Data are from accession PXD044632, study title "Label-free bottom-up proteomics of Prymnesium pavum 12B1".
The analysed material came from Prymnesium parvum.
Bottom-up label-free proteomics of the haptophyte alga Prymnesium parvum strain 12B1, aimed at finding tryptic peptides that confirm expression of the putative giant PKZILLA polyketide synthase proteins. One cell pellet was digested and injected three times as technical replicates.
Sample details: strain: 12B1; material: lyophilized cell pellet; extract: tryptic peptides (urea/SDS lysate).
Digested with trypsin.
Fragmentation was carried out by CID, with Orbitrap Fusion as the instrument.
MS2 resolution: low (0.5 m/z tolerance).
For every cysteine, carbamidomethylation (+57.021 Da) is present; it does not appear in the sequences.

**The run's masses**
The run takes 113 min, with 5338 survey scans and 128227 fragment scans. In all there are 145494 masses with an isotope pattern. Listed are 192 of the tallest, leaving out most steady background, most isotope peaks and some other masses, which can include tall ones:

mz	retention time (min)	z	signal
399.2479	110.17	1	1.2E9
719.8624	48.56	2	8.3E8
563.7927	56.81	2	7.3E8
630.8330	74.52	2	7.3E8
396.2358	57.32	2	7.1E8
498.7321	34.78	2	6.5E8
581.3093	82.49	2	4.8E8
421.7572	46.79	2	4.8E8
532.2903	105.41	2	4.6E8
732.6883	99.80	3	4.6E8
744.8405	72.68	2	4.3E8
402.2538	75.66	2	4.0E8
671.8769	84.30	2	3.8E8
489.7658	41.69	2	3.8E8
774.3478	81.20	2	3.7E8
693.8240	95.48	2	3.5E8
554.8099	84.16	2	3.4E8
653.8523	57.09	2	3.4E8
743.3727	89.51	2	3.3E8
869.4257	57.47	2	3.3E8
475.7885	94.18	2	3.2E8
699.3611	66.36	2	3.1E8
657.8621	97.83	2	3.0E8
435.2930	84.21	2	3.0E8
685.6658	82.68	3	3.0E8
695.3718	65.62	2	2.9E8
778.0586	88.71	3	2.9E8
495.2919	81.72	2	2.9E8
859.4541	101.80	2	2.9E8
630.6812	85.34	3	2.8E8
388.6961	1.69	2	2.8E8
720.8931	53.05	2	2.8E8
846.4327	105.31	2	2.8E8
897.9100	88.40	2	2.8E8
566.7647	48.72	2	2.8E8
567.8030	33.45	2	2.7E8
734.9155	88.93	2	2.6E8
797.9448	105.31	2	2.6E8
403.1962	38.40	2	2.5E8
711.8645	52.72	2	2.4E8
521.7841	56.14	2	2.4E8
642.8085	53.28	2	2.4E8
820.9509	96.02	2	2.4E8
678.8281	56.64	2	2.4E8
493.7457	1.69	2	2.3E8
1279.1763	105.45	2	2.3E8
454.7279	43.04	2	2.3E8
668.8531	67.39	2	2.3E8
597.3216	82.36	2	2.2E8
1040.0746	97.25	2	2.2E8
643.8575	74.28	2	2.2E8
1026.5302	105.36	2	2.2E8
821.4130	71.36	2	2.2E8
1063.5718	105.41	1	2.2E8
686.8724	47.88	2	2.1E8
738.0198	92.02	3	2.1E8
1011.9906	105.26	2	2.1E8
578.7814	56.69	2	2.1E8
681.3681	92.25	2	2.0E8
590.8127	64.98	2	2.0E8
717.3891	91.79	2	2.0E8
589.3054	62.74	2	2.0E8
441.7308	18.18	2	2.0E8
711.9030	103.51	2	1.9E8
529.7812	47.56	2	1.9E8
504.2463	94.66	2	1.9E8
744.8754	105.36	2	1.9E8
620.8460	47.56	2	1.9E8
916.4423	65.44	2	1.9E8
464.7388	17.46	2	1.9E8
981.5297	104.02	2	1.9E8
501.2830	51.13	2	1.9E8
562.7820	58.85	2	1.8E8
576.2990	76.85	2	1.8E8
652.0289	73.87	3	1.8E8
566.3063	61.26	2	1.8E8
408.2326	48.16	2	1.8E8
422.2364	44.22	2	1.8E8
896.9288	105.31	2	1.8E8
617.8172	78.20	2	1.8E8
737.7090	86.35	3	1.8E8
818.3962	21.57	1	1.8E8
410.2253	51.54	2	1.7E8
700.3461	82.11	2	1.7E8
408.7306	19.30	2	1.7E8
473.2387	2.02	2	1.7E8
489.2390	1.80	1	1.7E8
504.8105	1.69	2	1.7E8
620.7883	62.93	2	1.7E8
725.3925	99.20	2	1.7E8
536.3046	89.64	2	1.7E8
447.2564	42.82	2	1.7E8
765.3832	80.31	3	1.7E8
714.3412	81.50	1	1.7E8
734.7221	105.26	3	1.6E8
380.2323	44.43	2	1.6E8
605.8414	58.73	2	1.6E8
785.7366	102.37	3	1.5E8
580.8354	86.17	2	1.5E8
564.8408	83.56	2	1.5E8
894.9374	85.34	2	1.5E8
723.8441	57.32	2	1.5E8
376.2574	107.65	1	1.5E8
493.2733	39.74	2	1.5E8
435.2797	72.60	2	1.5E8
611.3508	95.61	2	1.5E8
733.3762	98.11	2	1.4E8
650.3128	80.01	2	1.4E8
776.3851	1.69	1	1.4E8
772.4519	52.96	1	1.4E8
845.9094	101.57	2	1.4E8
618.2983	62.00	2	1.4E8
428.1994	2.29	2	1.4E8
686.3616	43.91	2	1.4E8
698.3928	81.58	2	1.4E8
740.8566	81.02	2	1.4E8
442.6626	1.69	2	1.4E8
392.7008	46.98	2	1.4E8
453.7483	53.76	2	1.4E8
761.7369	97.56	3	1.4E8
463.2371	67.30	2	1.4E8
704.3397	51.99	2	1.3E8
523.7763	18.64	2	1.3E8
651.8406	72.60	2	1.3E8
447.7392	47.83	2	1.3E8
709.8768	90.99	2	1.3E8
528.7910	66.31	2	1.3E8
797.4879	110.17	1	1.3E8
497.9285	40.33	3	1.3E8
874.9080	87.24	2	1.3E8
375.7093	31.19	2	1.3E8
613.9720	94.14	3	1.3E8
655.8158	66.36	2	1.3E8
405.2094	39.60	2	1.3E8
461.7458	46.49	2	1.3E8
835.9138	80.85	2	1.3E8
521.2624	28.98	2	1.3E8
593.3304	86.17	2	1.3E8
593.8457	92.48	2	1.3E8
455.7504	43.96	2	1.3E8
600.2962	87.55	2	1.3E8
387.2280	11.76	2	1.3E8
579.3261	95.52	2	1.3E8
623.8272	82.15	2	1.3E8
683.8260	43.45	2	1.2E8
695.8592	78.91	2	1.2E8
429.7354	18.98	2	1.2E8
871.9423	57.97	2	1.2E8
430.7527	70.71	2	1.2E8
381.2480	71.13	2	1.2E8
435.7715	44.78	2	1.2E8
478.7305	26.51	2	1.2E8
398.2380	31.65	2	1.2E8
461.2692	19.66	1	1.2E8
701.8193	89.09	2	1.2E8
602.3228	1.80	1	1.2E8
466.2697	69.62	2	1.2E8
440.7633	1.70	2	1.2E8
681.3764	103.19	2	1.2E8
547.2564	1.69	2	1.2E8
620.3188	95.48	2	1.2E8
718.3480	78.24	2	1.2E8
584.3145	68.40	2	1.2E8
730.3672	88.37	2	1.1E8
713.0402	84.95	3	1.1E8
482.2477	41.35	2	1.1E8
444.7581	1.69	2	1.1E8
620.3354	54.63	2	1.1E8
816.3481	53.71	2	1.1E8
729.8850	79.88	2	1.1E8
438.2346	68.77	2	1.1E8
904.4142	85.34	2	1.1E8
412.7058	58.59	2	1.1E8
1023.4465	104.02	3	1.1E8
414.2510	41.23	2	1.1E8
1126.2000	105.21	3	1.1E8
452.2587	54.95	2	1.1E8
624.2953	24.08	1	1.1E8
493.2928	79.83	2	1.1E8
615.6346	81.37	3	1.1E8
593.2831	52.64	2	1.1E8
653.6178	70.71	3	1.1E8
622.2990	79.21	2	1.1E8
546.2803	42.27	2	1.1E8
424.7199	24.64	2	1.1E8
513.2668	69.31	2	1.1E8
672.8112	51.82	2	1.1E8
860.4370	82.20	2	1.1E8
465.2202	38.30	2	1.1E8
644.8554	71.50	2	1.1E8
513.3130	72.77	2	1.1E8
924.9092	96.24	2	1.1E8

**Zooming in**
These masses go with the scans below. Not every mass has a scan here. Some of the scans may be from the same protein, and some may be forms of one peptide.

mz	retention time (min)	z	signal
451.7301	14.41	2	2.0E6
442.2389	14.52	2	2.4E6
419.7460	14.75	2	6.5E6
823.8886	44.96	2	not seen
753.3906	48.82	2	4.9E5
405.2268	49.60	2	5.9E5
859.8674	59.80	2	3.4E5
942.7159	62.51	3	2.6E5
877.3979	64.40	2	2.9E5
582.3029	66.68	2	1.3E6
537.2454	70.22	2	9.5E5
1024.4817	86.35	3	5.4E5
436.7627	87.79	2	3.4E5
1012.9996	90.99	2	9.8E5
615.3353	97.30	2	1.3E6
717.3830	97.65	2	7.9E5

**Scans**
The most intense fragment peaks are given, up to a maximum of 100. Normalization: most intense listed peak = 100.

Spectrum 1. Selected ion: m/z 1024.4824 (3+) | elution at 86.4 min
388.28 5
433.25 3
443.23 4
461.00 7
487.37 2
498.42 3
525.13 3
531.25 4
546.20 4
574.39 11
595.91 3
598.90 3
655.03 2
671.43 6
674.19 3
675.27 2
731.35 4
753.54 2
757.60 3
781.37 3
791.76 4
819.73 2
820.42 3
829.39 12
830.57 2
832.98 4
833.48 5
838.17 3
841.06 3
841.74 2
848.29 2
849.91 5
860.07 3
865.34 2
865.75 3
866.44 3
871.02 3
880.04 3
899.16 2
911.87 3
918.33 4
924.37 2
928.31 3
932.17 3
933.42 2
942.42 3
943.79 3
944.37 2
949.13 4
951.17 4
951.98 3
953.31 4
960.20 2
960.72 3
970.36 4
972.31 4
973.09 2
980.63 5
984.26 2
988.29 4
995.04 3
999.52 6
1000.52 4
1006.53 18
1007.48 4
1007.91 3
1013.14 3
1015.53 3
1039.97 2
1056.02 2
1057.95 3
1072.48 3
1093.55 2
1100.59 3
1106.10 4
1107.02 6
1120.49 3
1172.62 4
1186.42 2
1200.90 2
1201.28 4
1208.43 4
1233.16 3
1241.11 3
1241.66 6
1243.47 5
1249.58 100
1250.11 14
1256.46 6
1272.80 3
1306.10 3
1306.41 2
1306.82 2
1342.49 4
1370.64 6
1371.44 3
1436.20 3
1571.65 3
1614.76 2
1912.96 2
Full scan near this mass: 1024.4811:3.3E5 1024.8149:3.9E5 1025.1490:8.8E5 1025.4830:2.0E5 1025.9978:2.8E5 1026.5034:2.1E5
Assignments:
* 388.28 = y4
* 999.52 = y10
* 1172.62 = y22(2+)
* 1249.58 = y24(2+)
* 1306.10 = y25(2+)
* 1370.64 = y26(2+)
* 1436.20 = y27(2+)
* 574.39 = b5
* 1072.48 = b20(2+)
* 1000.52 = y10 iso1
Best hit: AEMELPGNDEQASKAEENEAEQGIILGAK (0.99)
Protein: TRAF3-interacting protein 1 (AB1Y20_009380, A0AB34K6D4)

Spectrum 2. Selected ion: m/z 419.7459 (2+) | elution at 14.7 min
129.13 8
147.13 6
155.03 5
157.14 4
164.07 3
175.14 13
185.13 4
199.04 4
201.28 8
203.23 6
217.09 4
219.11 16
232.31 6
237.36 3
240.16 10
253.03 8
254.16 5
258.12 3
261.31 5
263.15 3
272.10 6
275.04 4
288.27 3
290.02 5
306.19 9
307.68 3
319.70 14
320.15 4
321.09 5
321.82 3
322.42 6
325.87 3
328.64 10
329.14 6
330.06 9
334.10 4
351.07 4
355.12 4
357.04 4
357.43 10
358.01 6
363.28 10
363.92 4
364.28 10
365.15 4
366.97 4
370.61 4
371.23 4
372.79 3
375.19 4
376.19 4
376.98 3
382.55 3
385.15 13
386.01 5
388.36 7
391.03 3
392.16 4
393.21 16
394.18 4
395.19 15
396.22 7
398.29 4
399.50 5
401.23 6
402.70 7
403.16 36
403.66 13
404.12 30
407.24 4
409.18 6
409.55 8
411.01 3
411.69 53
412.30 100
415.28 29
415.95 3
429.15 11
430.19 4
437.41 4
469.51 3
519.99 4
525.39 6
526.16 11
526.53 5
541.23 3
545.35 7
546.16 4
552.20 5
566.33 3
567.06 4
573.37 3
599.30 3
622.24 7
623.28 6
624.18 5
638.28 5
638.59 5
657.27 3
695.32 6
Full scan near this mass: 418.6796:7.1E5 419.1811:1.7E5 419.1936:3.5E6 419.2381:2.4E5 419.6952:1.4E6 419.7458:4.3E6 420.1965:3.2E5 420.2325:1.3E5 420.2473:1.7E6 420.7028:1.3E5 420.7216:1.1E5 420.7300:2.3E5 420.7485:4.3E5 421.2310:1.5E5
Assignments: none made
Best hit: unassigned

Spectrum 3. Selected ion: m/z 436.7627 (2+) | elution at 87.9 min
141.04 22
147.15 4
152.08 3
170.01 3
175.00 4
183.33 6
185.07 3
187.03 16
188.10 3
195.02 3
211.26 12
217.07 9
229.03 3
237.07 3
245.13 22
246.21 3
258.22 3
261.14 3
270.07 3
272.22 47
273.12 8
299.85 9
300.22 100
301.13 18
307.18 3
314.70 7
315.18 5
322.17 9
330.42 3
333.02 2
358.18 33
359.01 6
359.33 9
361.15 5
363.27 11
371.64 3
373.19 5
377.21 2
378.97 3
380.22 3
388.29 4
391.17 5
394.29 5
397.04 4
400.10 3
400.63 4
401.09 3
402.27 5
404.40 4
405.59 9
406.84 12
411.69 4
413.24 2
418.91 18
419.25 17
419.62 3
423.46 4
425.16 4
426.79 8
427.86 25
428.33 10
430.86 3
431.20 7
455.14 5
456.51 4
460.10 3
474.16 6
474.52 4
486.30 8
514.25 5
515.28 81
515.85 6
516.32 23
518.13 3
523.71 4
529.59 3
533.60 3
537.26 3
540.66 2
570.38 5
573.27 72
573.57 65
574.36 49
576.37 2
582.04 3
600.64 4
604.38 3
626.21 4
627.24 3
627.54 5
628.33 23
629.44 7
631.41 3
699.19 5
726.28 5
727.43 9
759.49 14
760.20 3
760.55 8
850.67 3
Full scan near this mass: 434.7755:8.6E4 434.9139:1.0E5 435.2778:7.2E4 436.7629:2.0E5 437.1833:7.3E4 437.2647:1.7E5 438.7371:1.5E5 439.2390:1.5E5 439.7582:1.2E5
Assignments:
* 147.15 = y1
* 359.33 = y3
* 573.27 = y5
* 759.49 = y6
* 300.22 = b2
* 514.25 = b4
* 272.22 = a2
* 427.86 = parent-H2O(2+)
Best hit: LWVDLVK (0.95)
Protein: Transmembrane protein (AB1Y20_002155, A0AB34J845)

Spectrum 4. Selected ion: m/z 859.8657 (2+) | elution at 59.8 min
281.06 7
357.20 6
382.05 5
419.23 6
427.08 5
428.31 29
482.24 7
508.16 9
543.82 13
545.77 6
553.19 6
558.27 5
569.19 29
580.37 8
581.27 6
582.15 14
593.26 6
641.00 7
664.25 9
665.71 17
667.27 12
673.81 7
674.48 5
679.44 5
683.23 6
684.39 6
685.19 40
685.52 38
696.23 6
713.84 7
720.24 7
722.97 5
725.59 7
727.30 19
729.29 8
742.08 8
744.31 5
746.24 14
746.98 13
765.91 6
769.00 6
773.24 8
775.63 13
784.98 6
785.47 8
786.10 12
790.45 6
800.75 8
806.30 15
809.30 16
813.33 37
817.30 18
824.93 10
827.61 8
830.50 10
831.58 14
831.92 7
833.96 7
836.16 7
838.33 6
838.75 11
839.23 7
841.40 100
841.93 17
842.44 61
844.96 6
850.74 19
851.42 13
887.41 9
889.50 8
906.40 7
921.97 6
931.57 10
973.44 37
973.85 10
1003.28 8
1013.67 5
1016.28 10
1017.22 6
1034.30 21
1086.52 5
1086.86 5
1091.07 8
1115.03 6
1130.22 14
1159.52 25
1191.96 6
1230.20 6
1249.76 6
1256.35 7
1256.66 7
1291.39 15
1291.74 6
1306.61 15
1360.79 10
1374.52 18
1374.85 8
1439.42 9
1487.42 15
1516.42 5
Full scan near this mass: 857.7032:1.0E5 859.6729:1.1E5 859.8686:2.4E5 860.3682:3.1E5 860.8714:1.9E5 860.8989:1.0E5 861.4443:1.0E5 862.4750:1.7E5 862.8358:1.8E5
Assignments:
* 428.31 = y4
* 685.19 = y6
* 813.33 = y7
* 973.44 = y8
* 1159.52 = y9
* 580.37 = y9(2+)
* 1374.52 = y11
* 746.24 = b6
* 906.40 = b7
* 1034.30 = b8
* 1291.39 = b10
* 1487.42 = b12
* 667.27 = y6-H2O
* 729.29 = b6-NH3
* 1016.28 = b8-H2O
* 850.74 = parent-H2O(2+)
Best hit: DQTSQWCQPCPVGR (0.99)
Protein: Receptor ligand binding region domain-containing protein (AB1Y20_006043, A0AB34J1F1)

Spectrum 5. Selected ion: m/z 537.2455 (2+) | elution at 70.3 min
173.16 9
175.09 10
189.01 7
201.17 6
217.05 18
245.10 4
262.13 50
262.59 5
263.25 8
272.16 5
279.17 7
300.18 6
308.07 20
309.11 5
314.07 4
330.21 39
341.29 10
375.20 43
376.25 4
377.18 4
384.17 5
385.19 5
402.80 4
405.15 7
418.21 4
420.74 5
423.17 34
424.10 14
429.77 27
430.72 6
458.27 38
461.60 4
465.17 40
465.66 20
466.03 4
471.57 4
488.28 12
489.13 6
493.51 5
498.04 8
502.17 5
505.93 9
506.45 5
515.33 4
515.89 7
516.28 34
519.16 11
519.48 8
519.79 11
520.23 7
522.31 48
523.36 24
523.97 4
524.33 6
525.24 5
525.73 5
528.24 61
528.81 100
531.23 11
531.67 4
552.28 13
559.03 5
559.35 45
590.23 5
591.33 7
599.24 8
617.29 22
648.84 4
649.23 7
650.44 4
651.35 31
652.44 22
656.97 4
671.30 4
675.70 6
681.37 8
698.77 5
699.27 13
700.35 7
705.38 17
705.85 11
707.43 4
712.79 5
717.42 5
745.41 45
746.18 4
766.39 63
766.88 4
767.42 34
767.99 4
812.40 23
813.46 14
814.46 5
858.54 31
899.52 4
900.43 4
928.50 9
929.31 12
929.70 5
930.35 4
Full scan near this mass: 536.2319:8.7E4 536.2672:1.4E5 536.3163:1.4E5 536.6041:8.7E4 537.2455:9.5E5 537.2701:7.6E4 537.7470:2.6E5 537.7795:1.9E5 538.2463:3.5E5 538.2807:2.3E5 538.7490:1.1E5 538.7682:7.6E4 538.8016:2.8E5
Assignments:
* 175.09 = y1
* 262.13 = y2
* 375.20 = y3
* 522.31 = y4
* 651.35 = y5
* 766.39 = y6
* 929.31 = y7
* 465.17 = y7(2+)
* 308.07 = b3
* 423.17 = b4
* 552.28 = b5
* 699.27 = b6
* 812.40 = b7
* 899.52 = b8
* 245.10 = y2-NH3
* 405.15 = b4-H2O
* 671.30 = a6
* 528.24 = parent-H2O(2+)
* 376.25 = y3 iso1
* 700.35 = b6 iso1
* 813.46 = b7 iso1
Best hit: SGYDEFLSR (0.99)
Protein: Rhodanese domain-containing protein (AB1Y20_018486, A0AB34JQ35)

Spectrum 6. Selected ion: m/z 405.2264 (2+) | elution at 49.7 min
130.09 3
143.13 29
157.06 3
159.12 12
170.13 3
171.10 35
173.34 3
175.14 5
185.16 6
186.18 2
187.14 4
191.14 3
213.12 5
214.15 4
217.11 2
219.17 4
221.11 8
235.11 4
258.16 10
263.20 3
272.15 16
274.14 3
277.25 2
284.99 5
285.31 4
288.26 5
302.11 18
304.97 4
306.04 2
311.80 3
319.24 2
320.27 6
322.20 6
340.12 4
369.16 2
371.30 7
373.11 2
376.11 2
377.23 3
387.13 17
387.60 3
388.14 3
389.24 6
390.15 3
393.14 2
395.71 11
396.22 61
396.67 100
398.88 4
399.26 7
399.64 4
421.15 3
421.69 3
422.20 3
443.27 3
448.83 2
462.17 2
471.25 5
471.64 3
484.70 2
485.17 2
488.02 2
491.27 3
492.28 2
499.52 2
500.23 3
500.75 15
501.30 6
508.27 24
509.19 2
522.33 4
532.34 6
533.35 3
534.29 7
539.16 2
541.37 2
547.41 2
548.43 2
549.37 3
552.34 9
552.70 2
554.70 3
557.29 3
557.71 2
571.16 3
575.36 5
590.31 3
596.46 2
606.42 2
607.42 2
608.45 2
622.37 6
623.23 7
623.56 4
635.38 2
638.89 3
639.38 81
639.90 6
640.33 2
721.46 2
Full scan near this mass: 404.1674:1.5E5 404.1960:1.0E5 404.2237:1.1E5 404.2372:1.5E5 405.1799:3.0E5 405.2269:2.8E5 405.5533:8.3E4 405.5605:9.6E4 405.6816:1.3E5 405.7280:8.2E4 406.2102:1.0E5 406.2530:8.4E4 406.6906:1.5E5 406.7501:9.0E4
Assignments:
* 175.14 = y1
* 288.26 = y2
* 389.24 = y3
* 552.34 = y4
* 639.38 = y5
* 171.10 = b2
* 258.16 = b3
* 421.15 = b4
* 522.33 = b5
* 635.38 = b6
* 371.30 = y3-H2O
* 534.29 = y4-H2O
* 622.37 = y5-NH3
* 143.13 = a2
* 396.67 = parent-H2O(2+)
Best hit: GISYTLR (0.95)
Protein: Receptor ligand binding region domain-containing protein (AB1Y20_006043, A0AB34J1F1)

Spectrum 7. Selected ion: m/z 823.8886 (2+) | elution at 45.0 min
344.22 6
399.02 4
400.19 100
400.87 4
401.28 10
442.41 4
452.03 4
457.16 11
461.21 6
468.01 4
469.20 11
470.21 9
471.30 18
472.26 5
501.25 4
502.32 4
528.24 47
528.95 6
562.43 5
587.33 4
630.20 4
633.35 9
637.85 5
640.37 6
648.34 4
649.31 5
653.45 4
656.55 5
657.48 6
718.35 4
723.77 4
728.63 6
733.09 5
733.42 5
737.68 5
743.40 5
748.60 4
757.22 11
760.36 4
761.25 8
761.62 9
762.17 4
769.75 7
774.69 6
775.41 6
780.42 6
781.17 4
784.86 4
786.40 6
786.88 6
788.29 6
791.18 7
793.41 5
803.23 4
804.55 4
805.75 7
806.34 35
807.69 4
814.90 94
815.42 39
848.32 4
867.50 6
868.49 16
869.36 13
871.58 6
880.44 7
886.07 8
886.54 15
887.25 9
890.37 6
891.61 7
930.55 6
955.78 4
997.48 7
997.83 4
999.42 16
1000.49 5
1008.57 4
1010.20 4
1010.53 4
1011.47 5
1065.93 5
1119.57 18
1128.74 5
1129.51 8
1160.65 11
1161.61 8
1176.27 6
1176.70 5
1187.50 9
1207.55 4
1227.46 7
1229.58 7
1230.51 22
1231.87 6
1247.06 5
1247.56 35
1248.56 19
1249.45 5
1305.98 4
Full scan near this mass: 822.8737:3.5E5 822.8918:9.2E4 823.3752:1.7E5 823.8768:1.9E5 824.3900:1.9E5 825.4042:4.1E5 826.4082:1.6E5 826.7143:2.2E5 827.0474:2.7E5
Assignments:
* 400.19 = y3
* 471.30 = y4
* 528.24 = y5
* 757.22 = y7
* 886.54 = y8
* 999.42 = y9
* 648.34 = b6
* 761.25 = b7
* 890.37 = b8
* 1119.57 = b10
* 1247.56 = b12
* 868.49 = y8-H2O
* 501.25 = b5-H2O
* 630.20 = b6-H2O
* 743.40 = b7-H2O
* 1229.58 = b12-H2O
* 1230.51 = b12-NH3
* 814.90 = parent-H2O(2+)
* 472.26 = y4 iso1
* 1000.49 = y9 iso1
* 1248.56 = b12 iso1
Best hit: TASCVEIETQGAPQR (0.99)
Protein: DAGKc domain-containing protein (AB1Y20_004272, A0AB34J993)

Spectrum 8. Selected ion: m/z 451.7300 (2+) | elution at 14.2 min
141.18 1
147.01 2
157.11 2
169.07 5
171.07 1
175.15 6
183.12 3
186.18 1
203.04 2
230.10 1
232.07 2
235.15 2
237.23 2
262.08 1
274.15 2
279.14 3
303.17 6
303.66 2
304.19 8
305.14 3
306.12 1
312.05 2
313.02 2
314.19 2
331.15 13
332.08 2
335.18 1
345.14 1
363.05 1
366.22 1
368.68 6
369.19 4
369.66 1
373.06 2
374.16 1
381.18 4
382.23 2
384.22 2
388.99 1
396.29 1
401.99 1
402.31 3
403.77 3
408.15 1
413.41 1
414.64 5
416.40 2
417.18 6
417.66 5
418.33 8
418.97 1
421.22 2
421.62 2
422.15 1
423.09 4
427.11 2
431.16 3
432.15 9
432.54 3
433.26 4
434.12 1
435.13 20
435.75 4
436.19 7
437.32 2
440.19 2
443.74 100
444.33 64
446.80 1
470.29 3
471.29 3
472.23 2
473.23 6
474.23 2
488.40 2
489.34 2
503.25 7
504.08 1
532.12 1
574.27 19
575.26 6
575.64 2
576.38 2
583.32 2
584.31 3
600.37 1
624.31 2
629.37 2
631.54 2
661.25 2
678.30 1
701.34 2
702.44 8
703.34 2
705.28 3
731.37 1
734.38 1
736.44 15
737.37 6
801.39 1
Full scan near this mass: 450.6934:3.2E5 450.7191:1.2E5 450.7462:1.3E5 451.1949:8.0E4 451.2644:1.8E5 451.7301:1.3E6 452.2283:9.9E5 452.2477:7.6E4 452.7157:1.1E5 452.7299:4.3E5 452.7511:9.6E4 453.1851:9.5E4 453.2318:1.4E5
Assignments: none made
Best hit: not identified

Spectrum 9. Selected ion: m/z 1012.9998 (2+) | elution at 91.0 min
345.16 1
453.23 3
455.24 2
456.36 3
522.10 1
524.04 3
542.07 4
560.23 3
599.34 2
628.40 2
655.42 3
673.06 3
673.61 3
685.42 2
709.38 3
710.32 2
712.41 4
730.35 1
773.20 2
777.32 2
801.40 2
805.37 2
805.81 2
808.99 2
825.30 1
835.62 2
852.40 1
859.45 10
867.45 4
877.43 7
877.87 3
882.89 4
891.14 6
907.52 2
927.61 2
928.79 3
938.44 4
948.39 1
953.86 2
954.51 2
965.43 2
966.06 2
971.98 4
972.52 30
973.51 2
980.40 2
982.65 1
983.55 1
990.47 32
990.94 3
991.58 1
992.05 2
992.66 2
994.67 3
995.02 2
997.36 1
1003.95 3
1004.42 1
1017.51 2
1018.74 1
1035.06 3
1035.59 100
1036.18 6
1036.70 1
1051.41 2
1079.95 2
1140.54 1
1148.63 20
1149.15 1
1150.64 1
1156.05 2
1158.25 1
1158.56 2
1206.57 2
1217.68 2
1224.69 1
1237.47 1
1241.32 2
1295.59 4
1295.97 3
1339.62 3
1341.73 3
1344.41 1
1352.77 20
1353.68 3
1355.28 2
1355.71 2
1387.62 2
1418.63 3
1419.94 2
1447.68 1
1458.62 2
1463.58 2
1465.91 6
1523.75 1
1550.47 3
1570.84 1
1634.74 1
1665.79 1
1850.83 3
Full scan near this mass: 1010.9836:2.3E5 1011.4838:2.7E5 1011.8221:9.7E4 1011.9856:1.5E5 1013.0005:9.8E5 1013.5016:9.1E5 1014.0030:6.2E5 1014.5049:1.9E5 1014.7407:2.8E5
Assignments:
* 709.38 = y6
* 867.45 = y8
* 938.44 = y9
* 1035.59 = y10
* 1148.63 = y11
* 1295.59 = y12
* 1352.77 = y13
* 1465.91 = y14
* 560.23 = b7
* 877.43 = b10
* 990.47 = b11
* 1158.56 = b13
* 1850.83 = b20
* 655.42 = b8-H2O
* 712.41 = b9-H2O
* 859.45 = b10-H2O
* 972.52 = b11-H2O
* 1355.71 = b16-H2O
* 1003.95 = parent-H2O(2+)
* 1353.68 = y13 iso1
Best hit: SDAGGTALGFIPAGTGNTYVR (0.90)
Protein: DAGKc domain-containing protein (AB1Y20_004272, A0AB34J993)

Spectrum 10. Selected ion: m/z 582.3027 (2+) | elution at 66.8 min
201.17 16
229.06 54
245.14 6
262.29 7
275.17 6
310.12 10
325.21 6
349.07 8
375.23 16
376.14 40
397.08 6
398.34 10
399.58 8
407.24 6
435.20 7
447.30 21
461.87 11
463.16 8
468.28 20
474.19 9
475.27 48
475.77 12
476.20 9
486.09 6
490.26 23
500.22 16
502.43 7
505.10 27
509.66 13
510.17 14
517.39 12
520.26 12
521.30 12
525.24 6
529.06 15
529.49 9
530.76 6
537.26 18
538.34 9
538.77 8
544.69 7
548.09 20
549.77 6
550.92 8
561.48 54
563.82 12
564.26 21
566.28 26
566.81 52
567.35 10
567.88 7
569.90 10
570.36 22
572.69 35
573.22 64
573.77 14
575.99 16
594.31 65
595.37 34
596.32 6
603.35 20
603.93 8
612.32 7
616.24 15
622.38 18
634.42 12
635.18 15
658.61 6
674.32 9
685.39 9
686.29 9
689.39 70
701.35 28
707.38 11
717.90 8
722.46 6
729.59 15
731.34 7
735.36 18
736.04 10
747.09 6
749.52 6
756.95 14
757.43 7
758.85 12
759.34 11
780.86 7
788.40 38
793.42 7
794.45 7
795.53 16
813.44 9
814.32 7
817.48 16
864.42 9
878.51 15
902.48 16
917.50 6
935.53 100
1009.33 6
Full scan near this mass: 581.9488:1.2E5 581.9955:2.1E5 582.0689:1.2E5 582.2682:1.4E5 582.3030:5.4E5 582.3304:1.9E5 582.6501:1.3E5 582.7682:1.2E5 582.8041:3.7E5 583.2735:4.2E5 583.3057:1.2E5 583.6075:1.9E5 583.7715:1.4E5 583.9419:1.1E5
Assignments:
* 262.29 = y2
* 375.23 = y3
* 490.26 = y4
* 561.48 = y5
* 689.39 = y6
* 788.40 = y7
* 935.53 = y8
* 468.28 = y8(2+)
* 229.06 = b2
* 376.14 = b3
* 475.27 = b4
* 603.35 = b5
* 674.32 = b6
* 902.48 = b8
* 245.14 = y2-NH3
* 917.50 = y8-H2O
* 201.17 = a2
* 447.30 = a4
* 573.22 = parent-H2O(2+)
Best hit: VEFVQADLSR (0.99)
Protein: NAD-dependent epimerase/dehydratase domain-containing protein (AB1Y20_012236, A0AB34IRJ8)

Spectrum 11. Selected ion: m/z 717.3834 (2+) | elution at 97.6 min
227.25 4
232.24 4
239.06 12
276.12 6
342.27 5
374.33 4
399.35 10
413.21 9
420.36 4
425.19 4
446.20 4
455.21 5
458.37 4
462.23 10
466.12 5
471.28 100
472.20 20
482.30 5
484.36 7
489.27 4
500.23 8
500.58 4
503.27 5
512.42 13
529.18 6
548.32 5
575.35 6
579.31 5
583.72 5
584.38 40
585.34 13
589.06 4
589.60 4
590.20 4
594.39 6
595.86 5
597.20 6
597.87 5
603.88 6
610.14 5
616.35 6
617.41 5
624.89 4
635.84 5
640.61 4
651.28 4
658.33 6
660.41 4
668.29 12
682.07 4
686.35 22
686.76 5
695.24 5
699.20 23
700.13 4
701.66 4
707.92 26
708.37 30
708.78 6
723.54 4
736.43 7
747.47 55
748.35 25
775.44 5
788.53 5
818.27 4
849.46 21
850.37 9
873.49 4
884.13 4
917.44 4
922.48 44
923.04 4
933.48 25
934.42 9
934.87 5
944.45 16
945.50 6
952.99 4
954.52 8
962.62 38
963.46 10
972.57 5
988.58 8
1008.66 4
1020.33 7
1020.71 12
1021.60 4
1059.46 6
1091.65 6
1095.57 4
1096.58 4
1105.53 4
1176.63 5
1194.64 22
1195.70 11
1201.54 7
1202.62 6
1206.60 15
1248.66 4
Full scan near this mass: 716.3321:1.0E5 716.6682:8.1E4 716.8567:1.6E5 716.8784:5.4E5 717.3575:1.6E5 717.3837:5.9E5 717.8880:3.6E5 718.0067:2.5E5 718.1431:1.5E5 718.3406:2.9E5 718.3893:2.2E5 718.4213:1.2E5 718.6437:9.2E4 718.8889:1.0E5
Assignments:
* 232.24 = y2
* 471.28 = y5
* 584.38 = y6
* 747.47 = y7
* 933.48 = y8
* 1020.71 = y9
* 1091.65 = y10
* 1206.60 = y11
* 227.25 = b2
* 342.27 = b3
* 413.21 = b4
* 500.23 = b5
* 686.35 = b6
* 849.46 = b7
* 962.62 = b8
* 482.30 = b5-H2O
* 668.29 = b6-H2O
* 944.45 = b8-H2O
* 658.33 = a6
* 707.92 = parent-H2O(2+)
* 472.20 = y5 iso1
* 585.34 = y6 iso1
* 748.35 = y7 iso1
* 850.37 = b7 iso1
* 934.42 = y8 iso1
* 945.50 = b8-H2O iso1
* 963.46 = b8 iso1
* 1021.60 = y9 iso1
Best hit: LIDASWYLPAAGR isolated at M+1 (0.99)
Protein: Rhodanese domain-containing protein (AB1Y20_018486, A0AB34JQ35)

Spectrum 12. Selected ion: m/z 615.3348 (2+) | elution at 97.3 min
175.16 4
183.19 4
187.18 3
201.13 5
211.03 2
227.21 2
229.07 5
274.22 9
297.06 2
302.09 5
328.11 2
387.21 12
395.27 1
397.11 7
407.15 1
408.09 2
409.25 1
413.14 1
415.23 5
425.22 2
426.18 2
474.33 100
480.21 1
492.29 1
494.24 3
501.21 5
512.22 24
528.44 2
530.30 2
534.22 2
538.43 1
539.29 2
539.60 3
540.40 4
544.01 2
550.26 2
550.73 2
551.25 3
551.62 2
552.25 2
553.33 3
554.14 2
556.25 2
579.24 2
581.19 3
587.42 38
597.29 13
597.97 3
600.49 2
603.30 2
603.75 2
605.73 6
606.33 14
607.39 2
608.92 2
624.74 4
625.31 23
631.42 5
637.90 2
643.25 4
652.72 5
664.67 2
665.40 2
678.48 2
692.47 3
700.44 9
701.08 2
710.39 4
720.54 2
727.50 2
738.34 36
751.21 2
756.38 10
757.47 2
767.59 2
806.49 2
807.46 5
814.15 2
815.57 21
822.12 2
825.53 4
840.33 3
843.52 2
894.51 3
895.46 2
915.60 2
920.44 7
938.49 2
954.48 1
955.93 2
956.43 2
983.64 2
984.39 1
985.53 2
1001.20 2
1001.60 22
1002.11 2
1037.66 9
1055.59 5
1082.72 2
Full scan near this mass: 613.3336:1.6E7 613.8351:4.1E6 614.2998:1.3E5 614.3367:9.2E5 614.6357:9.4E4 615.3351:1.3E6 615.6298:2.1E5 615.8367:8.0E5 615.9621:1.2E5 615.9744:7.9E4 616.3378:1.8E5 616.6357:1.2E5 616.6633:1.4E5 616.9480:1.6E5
Assignments:
* 175.16 = y1
* 274.22 = y2
* 474.33 = y4
* 587.42 = y5
* 700.44 = y6
* 815.57 = y7
* 1001.60 = y9
* 229.07 = b2
* 415.23 = b4
* 530.30 = b5
* 643.25 = b6
* 756.38 = b7
* 843.52 = b8
* 956.43 = b9
* 1055.59 = b10
* 397.11 = b4-H2O
* 512.22 = b5-H2O
* 625.31 = b6-H2O
* 738.34 = b7-H2O
* 1037.66 = b10-H2O
* 201.13 = a2
* 387.21 = y3 or a4
* 606.33 = parent-H2O(2+)
* 757.47 = b7 iso1
Best hit: EVGEDLISLVR (0.99)
Protein: Uncharacterized protein (AB1Y20_022473, A0AB34JIY7)

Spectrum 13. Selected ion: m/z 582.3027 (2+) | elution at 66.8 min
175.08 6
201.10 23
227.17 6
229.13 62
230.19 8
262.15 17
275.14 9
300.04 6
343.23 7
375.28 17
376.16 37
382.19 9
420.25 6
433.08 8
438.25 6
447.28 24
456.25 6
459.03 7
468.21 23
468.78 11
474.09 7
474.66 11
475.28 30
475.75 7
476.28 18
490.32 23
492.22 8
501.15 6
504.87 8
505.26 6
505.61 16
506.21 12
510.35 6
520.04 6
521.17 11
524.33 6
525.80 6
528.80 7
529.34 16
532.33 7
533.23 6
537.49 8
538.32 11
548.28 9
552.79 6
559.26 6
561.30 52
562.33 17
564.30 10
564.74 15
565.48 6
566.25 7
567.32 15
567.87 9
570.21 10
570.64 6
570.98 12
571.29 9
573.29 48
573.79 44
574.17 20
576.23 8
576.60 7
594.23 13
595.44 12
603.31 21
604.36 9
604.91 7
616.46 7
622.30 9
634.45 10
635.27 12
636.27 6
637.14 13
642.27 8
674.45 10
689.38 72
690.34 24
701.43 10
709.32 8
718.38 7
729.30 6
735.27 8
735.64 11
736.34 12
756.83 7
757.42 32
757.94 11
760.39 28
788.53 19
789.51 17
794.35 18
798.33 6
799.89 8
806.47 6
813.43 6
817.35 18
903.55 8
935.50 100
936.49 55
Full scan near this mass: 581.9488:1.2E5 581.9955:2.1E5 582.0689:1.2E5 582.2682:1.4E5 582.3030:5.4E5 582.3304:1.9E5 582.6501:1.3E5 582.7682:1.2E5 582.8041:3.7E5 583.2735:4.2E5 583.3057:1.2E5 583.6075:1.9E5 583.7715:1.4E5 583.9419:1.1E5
Same precursor as scan 10 and at about the same time. Recurring here: that scan's b6, y2, y3, y4, y5, y6, y7 and y8.
Assignments:
* 175.08 = y1
* 262.15 = y2
* 375.28 = y3
* 490.32 = y4
* 561.30 = y5
* 689.38 = y6
* 788.53 = y7
* 935.50 = y8
* 229.13 = b2
* 376.16 = b3
* 475.28 = b4
* 603.31 = b5
* 674.45 = b6
* 201.10 = a2
* 447.28 = a4
* 573.29 = parent-H2O(2+)
* 562.33 = y5 iso1
* 604.36 = b5 iso1
* 690.34 = y6 iso1
* 936.49 = y8 iso1
Best hit: VEFVQADLSR (0.99)
Protein: NAD-dependent epimerase/dehydratase domain-containing protein (AB1Y20_012236, A0AB34IRJ8)

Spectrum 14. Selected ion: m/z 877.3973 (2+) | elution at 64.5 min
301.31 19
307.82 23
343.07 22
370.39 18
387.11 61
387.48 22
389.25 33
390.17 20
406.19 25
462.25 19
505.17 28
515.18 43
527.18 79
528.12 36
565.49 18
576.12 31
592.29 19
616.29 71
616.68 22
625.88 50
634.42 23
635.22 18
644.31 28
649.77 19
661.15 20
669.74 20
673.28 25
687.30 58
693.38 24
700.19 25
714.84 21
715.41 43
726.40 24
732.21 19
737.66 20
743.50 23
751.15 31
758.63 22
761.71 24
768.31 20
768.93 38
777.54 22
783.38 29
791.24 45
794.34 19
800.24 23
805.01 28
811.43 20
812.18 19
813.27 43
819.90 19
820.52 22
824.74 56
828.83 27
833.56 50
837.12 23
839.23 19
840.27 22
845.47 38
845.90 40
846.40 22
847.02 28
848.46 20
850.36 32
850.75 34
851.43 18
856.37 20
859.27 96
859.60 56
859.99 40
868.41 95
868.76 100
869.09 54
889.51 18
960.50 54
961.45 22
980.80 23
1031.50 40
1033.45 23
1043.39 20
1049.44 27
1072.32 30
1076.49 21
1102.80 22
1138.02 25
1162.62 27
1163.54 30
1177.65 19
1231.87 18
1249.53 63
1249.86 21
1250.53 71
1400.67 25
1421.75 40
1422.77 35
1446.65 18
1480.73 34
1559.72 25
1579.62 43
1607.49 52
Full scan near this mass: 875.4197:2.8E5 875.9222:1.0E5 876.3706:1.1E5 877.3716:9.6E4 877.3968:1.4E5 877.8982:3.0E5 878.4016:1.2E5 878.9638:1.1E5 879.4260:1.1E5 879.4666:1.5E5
Assignments:
* 387.11 = y3
* 515.18 = y4
* 616.29 = y5
* 687.30 = y6
* 758.63 = y7
* 960.50 = y9
* 1162.62 = y11
* 1249.53 = y12
* 1421.75 = y14
* 768.31 = y15(2+)
* 505.17 = b5
* 592.29 = b6
* 794.34 = b8
* 1480.73 = b15
* 1579.62 = b16
* 856.37 = y8-NH3
* 661.15 = b7-H2O
* 1049.44 = b11-H2O
* 868.76 = parent-H2O(2+)
* 961.45 = y9 iso1
* 1422.77 = y14 iso1
Best hit: AFNGDSSDSDAATQLVR (0.99)
Protein: Prominin (AB1Y20_001226, A0AB34KA98)

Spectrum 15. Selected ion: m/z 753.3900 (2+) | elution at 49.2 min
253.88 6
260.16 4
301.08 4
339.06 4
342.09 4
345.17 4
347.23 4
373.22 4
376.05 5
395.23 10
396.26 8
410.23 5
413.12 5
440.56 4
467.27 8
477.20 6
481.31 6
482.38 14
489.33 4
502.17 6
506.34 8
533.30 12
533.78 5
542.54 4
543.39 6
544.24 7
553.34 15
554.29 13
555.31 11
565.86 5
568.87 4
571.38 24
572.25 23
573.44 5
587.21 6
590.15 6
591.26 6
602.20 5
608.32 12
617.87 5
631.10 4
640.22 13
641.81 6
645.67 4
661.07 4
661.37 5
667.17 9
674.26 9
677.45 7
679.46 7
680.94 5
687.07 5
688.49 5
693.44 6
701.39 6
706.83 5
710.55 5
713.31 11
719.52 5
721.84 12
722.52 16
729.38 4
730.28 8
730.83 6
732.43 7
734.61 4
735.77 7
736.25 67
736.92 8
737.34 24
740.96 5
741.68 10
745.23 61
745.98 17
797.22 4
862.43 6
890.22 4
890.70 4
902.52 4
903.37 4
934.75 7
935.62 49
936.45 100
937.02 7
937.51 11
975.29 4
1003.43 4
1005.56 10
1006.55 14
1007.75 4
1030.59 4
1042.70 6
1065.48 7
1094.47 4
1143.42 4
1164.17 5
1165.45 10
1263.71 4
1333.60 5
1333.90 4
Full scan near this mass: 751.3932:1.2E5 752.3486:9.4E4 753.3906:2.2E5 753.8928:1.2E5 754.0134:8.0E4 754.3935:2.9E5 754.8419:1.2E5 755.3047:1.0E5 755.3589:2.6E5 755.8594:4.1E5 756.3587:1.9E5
Assignments:
* 741.68 = y7
* 935.62 = y9
* 1006.55 = y10
* 571.38 = b6
* 862.43 = b9
* 395.23 = b4-H2O
* 482.38 = b5-H2O
* 553.34 = b6-H2O
* 543.39 = a6
* 1007.75 = y10 iso1
Best hit: EVLASAPPPAAPEEK (0.80)
Protein: TRAF3-interacting protein 1 (AB1Y20_009380, A0AB34K6D4), if the peptide is right

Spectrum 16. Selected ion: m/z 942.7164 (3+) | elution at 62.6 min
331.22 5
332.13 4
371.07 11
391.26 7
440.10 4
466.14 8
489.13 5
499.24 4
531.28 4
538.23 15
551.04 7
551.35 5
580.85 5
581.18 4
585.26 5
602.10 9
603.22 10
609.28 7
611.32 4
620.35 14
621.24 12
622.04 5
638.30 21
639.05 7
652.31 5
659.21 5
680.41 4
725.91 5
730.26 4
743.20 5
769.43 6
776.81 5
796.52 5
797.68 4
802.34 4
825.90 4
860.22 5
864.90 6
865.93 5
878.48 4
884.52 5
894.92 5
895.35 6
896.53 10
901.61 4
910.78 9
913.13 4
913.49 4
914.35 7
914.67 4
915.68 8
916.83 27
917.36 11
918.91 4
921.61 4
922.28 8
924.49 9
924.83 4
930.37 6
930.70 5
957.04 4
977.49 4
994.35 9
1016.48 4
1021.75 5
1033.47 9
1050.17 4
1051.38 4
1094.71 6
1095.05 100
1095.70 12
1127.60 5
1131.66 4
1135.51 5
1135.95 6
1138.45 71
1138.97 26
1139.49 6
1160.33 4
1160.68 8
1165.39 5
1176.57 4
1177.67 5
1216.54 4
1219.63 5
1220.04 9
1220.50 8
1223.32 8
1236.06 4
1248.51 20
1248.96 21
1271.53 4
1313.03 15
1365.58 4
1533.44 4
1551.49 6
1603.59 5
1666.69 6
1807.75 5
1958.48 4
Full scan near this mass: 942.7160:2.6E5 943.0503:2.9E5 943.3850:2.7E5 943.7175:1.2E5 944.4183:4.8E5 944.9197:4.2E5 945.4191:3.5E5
Assignments:
* 538.23 = y4
* 609.28 = y5
* 769.43 = y6
* 1160.33 = y10
* 1603.59 = y15
* 802.34 = y15(2+)
* 916.83 = y18(2+)
* 1095.05 = y21(2+)
* 1138.45 = y22(2+)
* 1220.04 = y23(2+)
* 1248.51 = y24(2+)
* 1313.03 = y25(2+)
* 331.22 = b3
* 551.04 = b5
* 638.30 = b6
* 895.35 = b8
* 994.35 = b9
* 1223.32 = b12
* 1551.49 = b16
* 1666.69 = b17
* 914.35 = y7-H2O
* 371.07 = b4-NH3
* 620.35 = b6-H2O
* 1033.47 = b10-H2O
* 910.78 = b19-H2O(2+) or b19-NH3(2+)
Best hit: SNEGYSPCVGGDSAGIDGNGYCAPEHR (0.99)
Protein: Receptor ligand binding region domain-containing protein (AB1Y20_006043, A0AB34J1F1)

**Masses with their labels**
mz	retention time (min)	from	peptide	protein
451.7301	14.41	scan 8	unknown	-
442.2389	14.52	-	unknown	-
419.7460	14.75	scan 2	unknown	-
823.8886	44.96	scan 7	TASCVEIETQGAPQR	DAGKc domain-containing protein (A0AB34J993)
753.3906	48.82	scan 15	EVLASAPPPAAPEEK (uncertain)	TRAF3-interacting protein 1 (A0AB34K6D4), if the peptide is right
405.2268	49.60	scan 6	GISYTLR	Receptor ligand binding region domain-containing protein (A0AB34J1F1)
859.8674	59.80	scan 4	DQTSQWCQPCPVGR	Receptor ligand binding region domain-containing protein (A0AB34J1F1)
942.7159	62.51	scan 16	SNEGYSPCVGGDSAGIDGNGYCAPEHR	Receptor ligand binding region domain-containing protein (A0AB34J1F1)
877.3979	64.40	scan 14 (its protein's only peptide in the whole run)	AFNGDSSDSDAATQLVR	Prominin (A0AB34KA98) (rests on one peptide)
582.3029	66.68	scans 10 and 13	VEFVQADLSR	NAD-dependent epimerase/dehydratase domain-containing protein (A0AB34IRJ8)
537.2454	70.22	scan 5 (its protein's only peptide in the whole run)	SGYDEFLSR	Rhodanese domain-containing protein (A0AB34JQ35) (rests on one peptide)
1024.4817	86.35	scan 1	AEMELPGNDEQASKAEENEAEQGIILGAK	TRAF3-interacting protein 1 (A0AB34K6D4)
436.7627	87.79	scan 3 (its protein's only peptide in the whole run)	LWVDLVK	Transmembrane protein (A0AB34J845) (rests on one peptide)
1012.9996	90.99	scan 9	SDAGGTALGFIPAGTGNTYVR	DAGKc domain-containing protein (A0AB34J993)
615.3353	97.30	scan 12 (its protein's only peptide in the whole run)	EVGEDLISLVR	Uncharacterized protein (A0AB34JIY7) (rests on one peptide)
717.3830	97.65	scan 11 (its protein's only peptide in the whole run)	LIDASWYLPAAGR isolated at M+1	Rhodanese domain-containing protein (A0AB34JQ35) (rests on one peptide)

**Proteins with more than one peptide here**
- Scans 4, 6 and 16: 3 peptides of Receptor ligand binding region domain-containing protein (AB1Y20_006043, A0AB34J1F1). These scans cover residues 1261-1267, 1342-1355 and 1424-1450 of its 2071 residues.
- Scans 5 and 11: 2 peptides of Rhodanese domain-containing protein (AB1Y20_018486, A0AB34JQ35). These scans cover residues 24-45 of its 288 residues.
- Scans 7 and 9: 2 peptides of DAGKc domain-containing protein (AB1Y20_004272, A0AB34J993). These scans cover residues 112-132 and 307-321 of its 354 residues.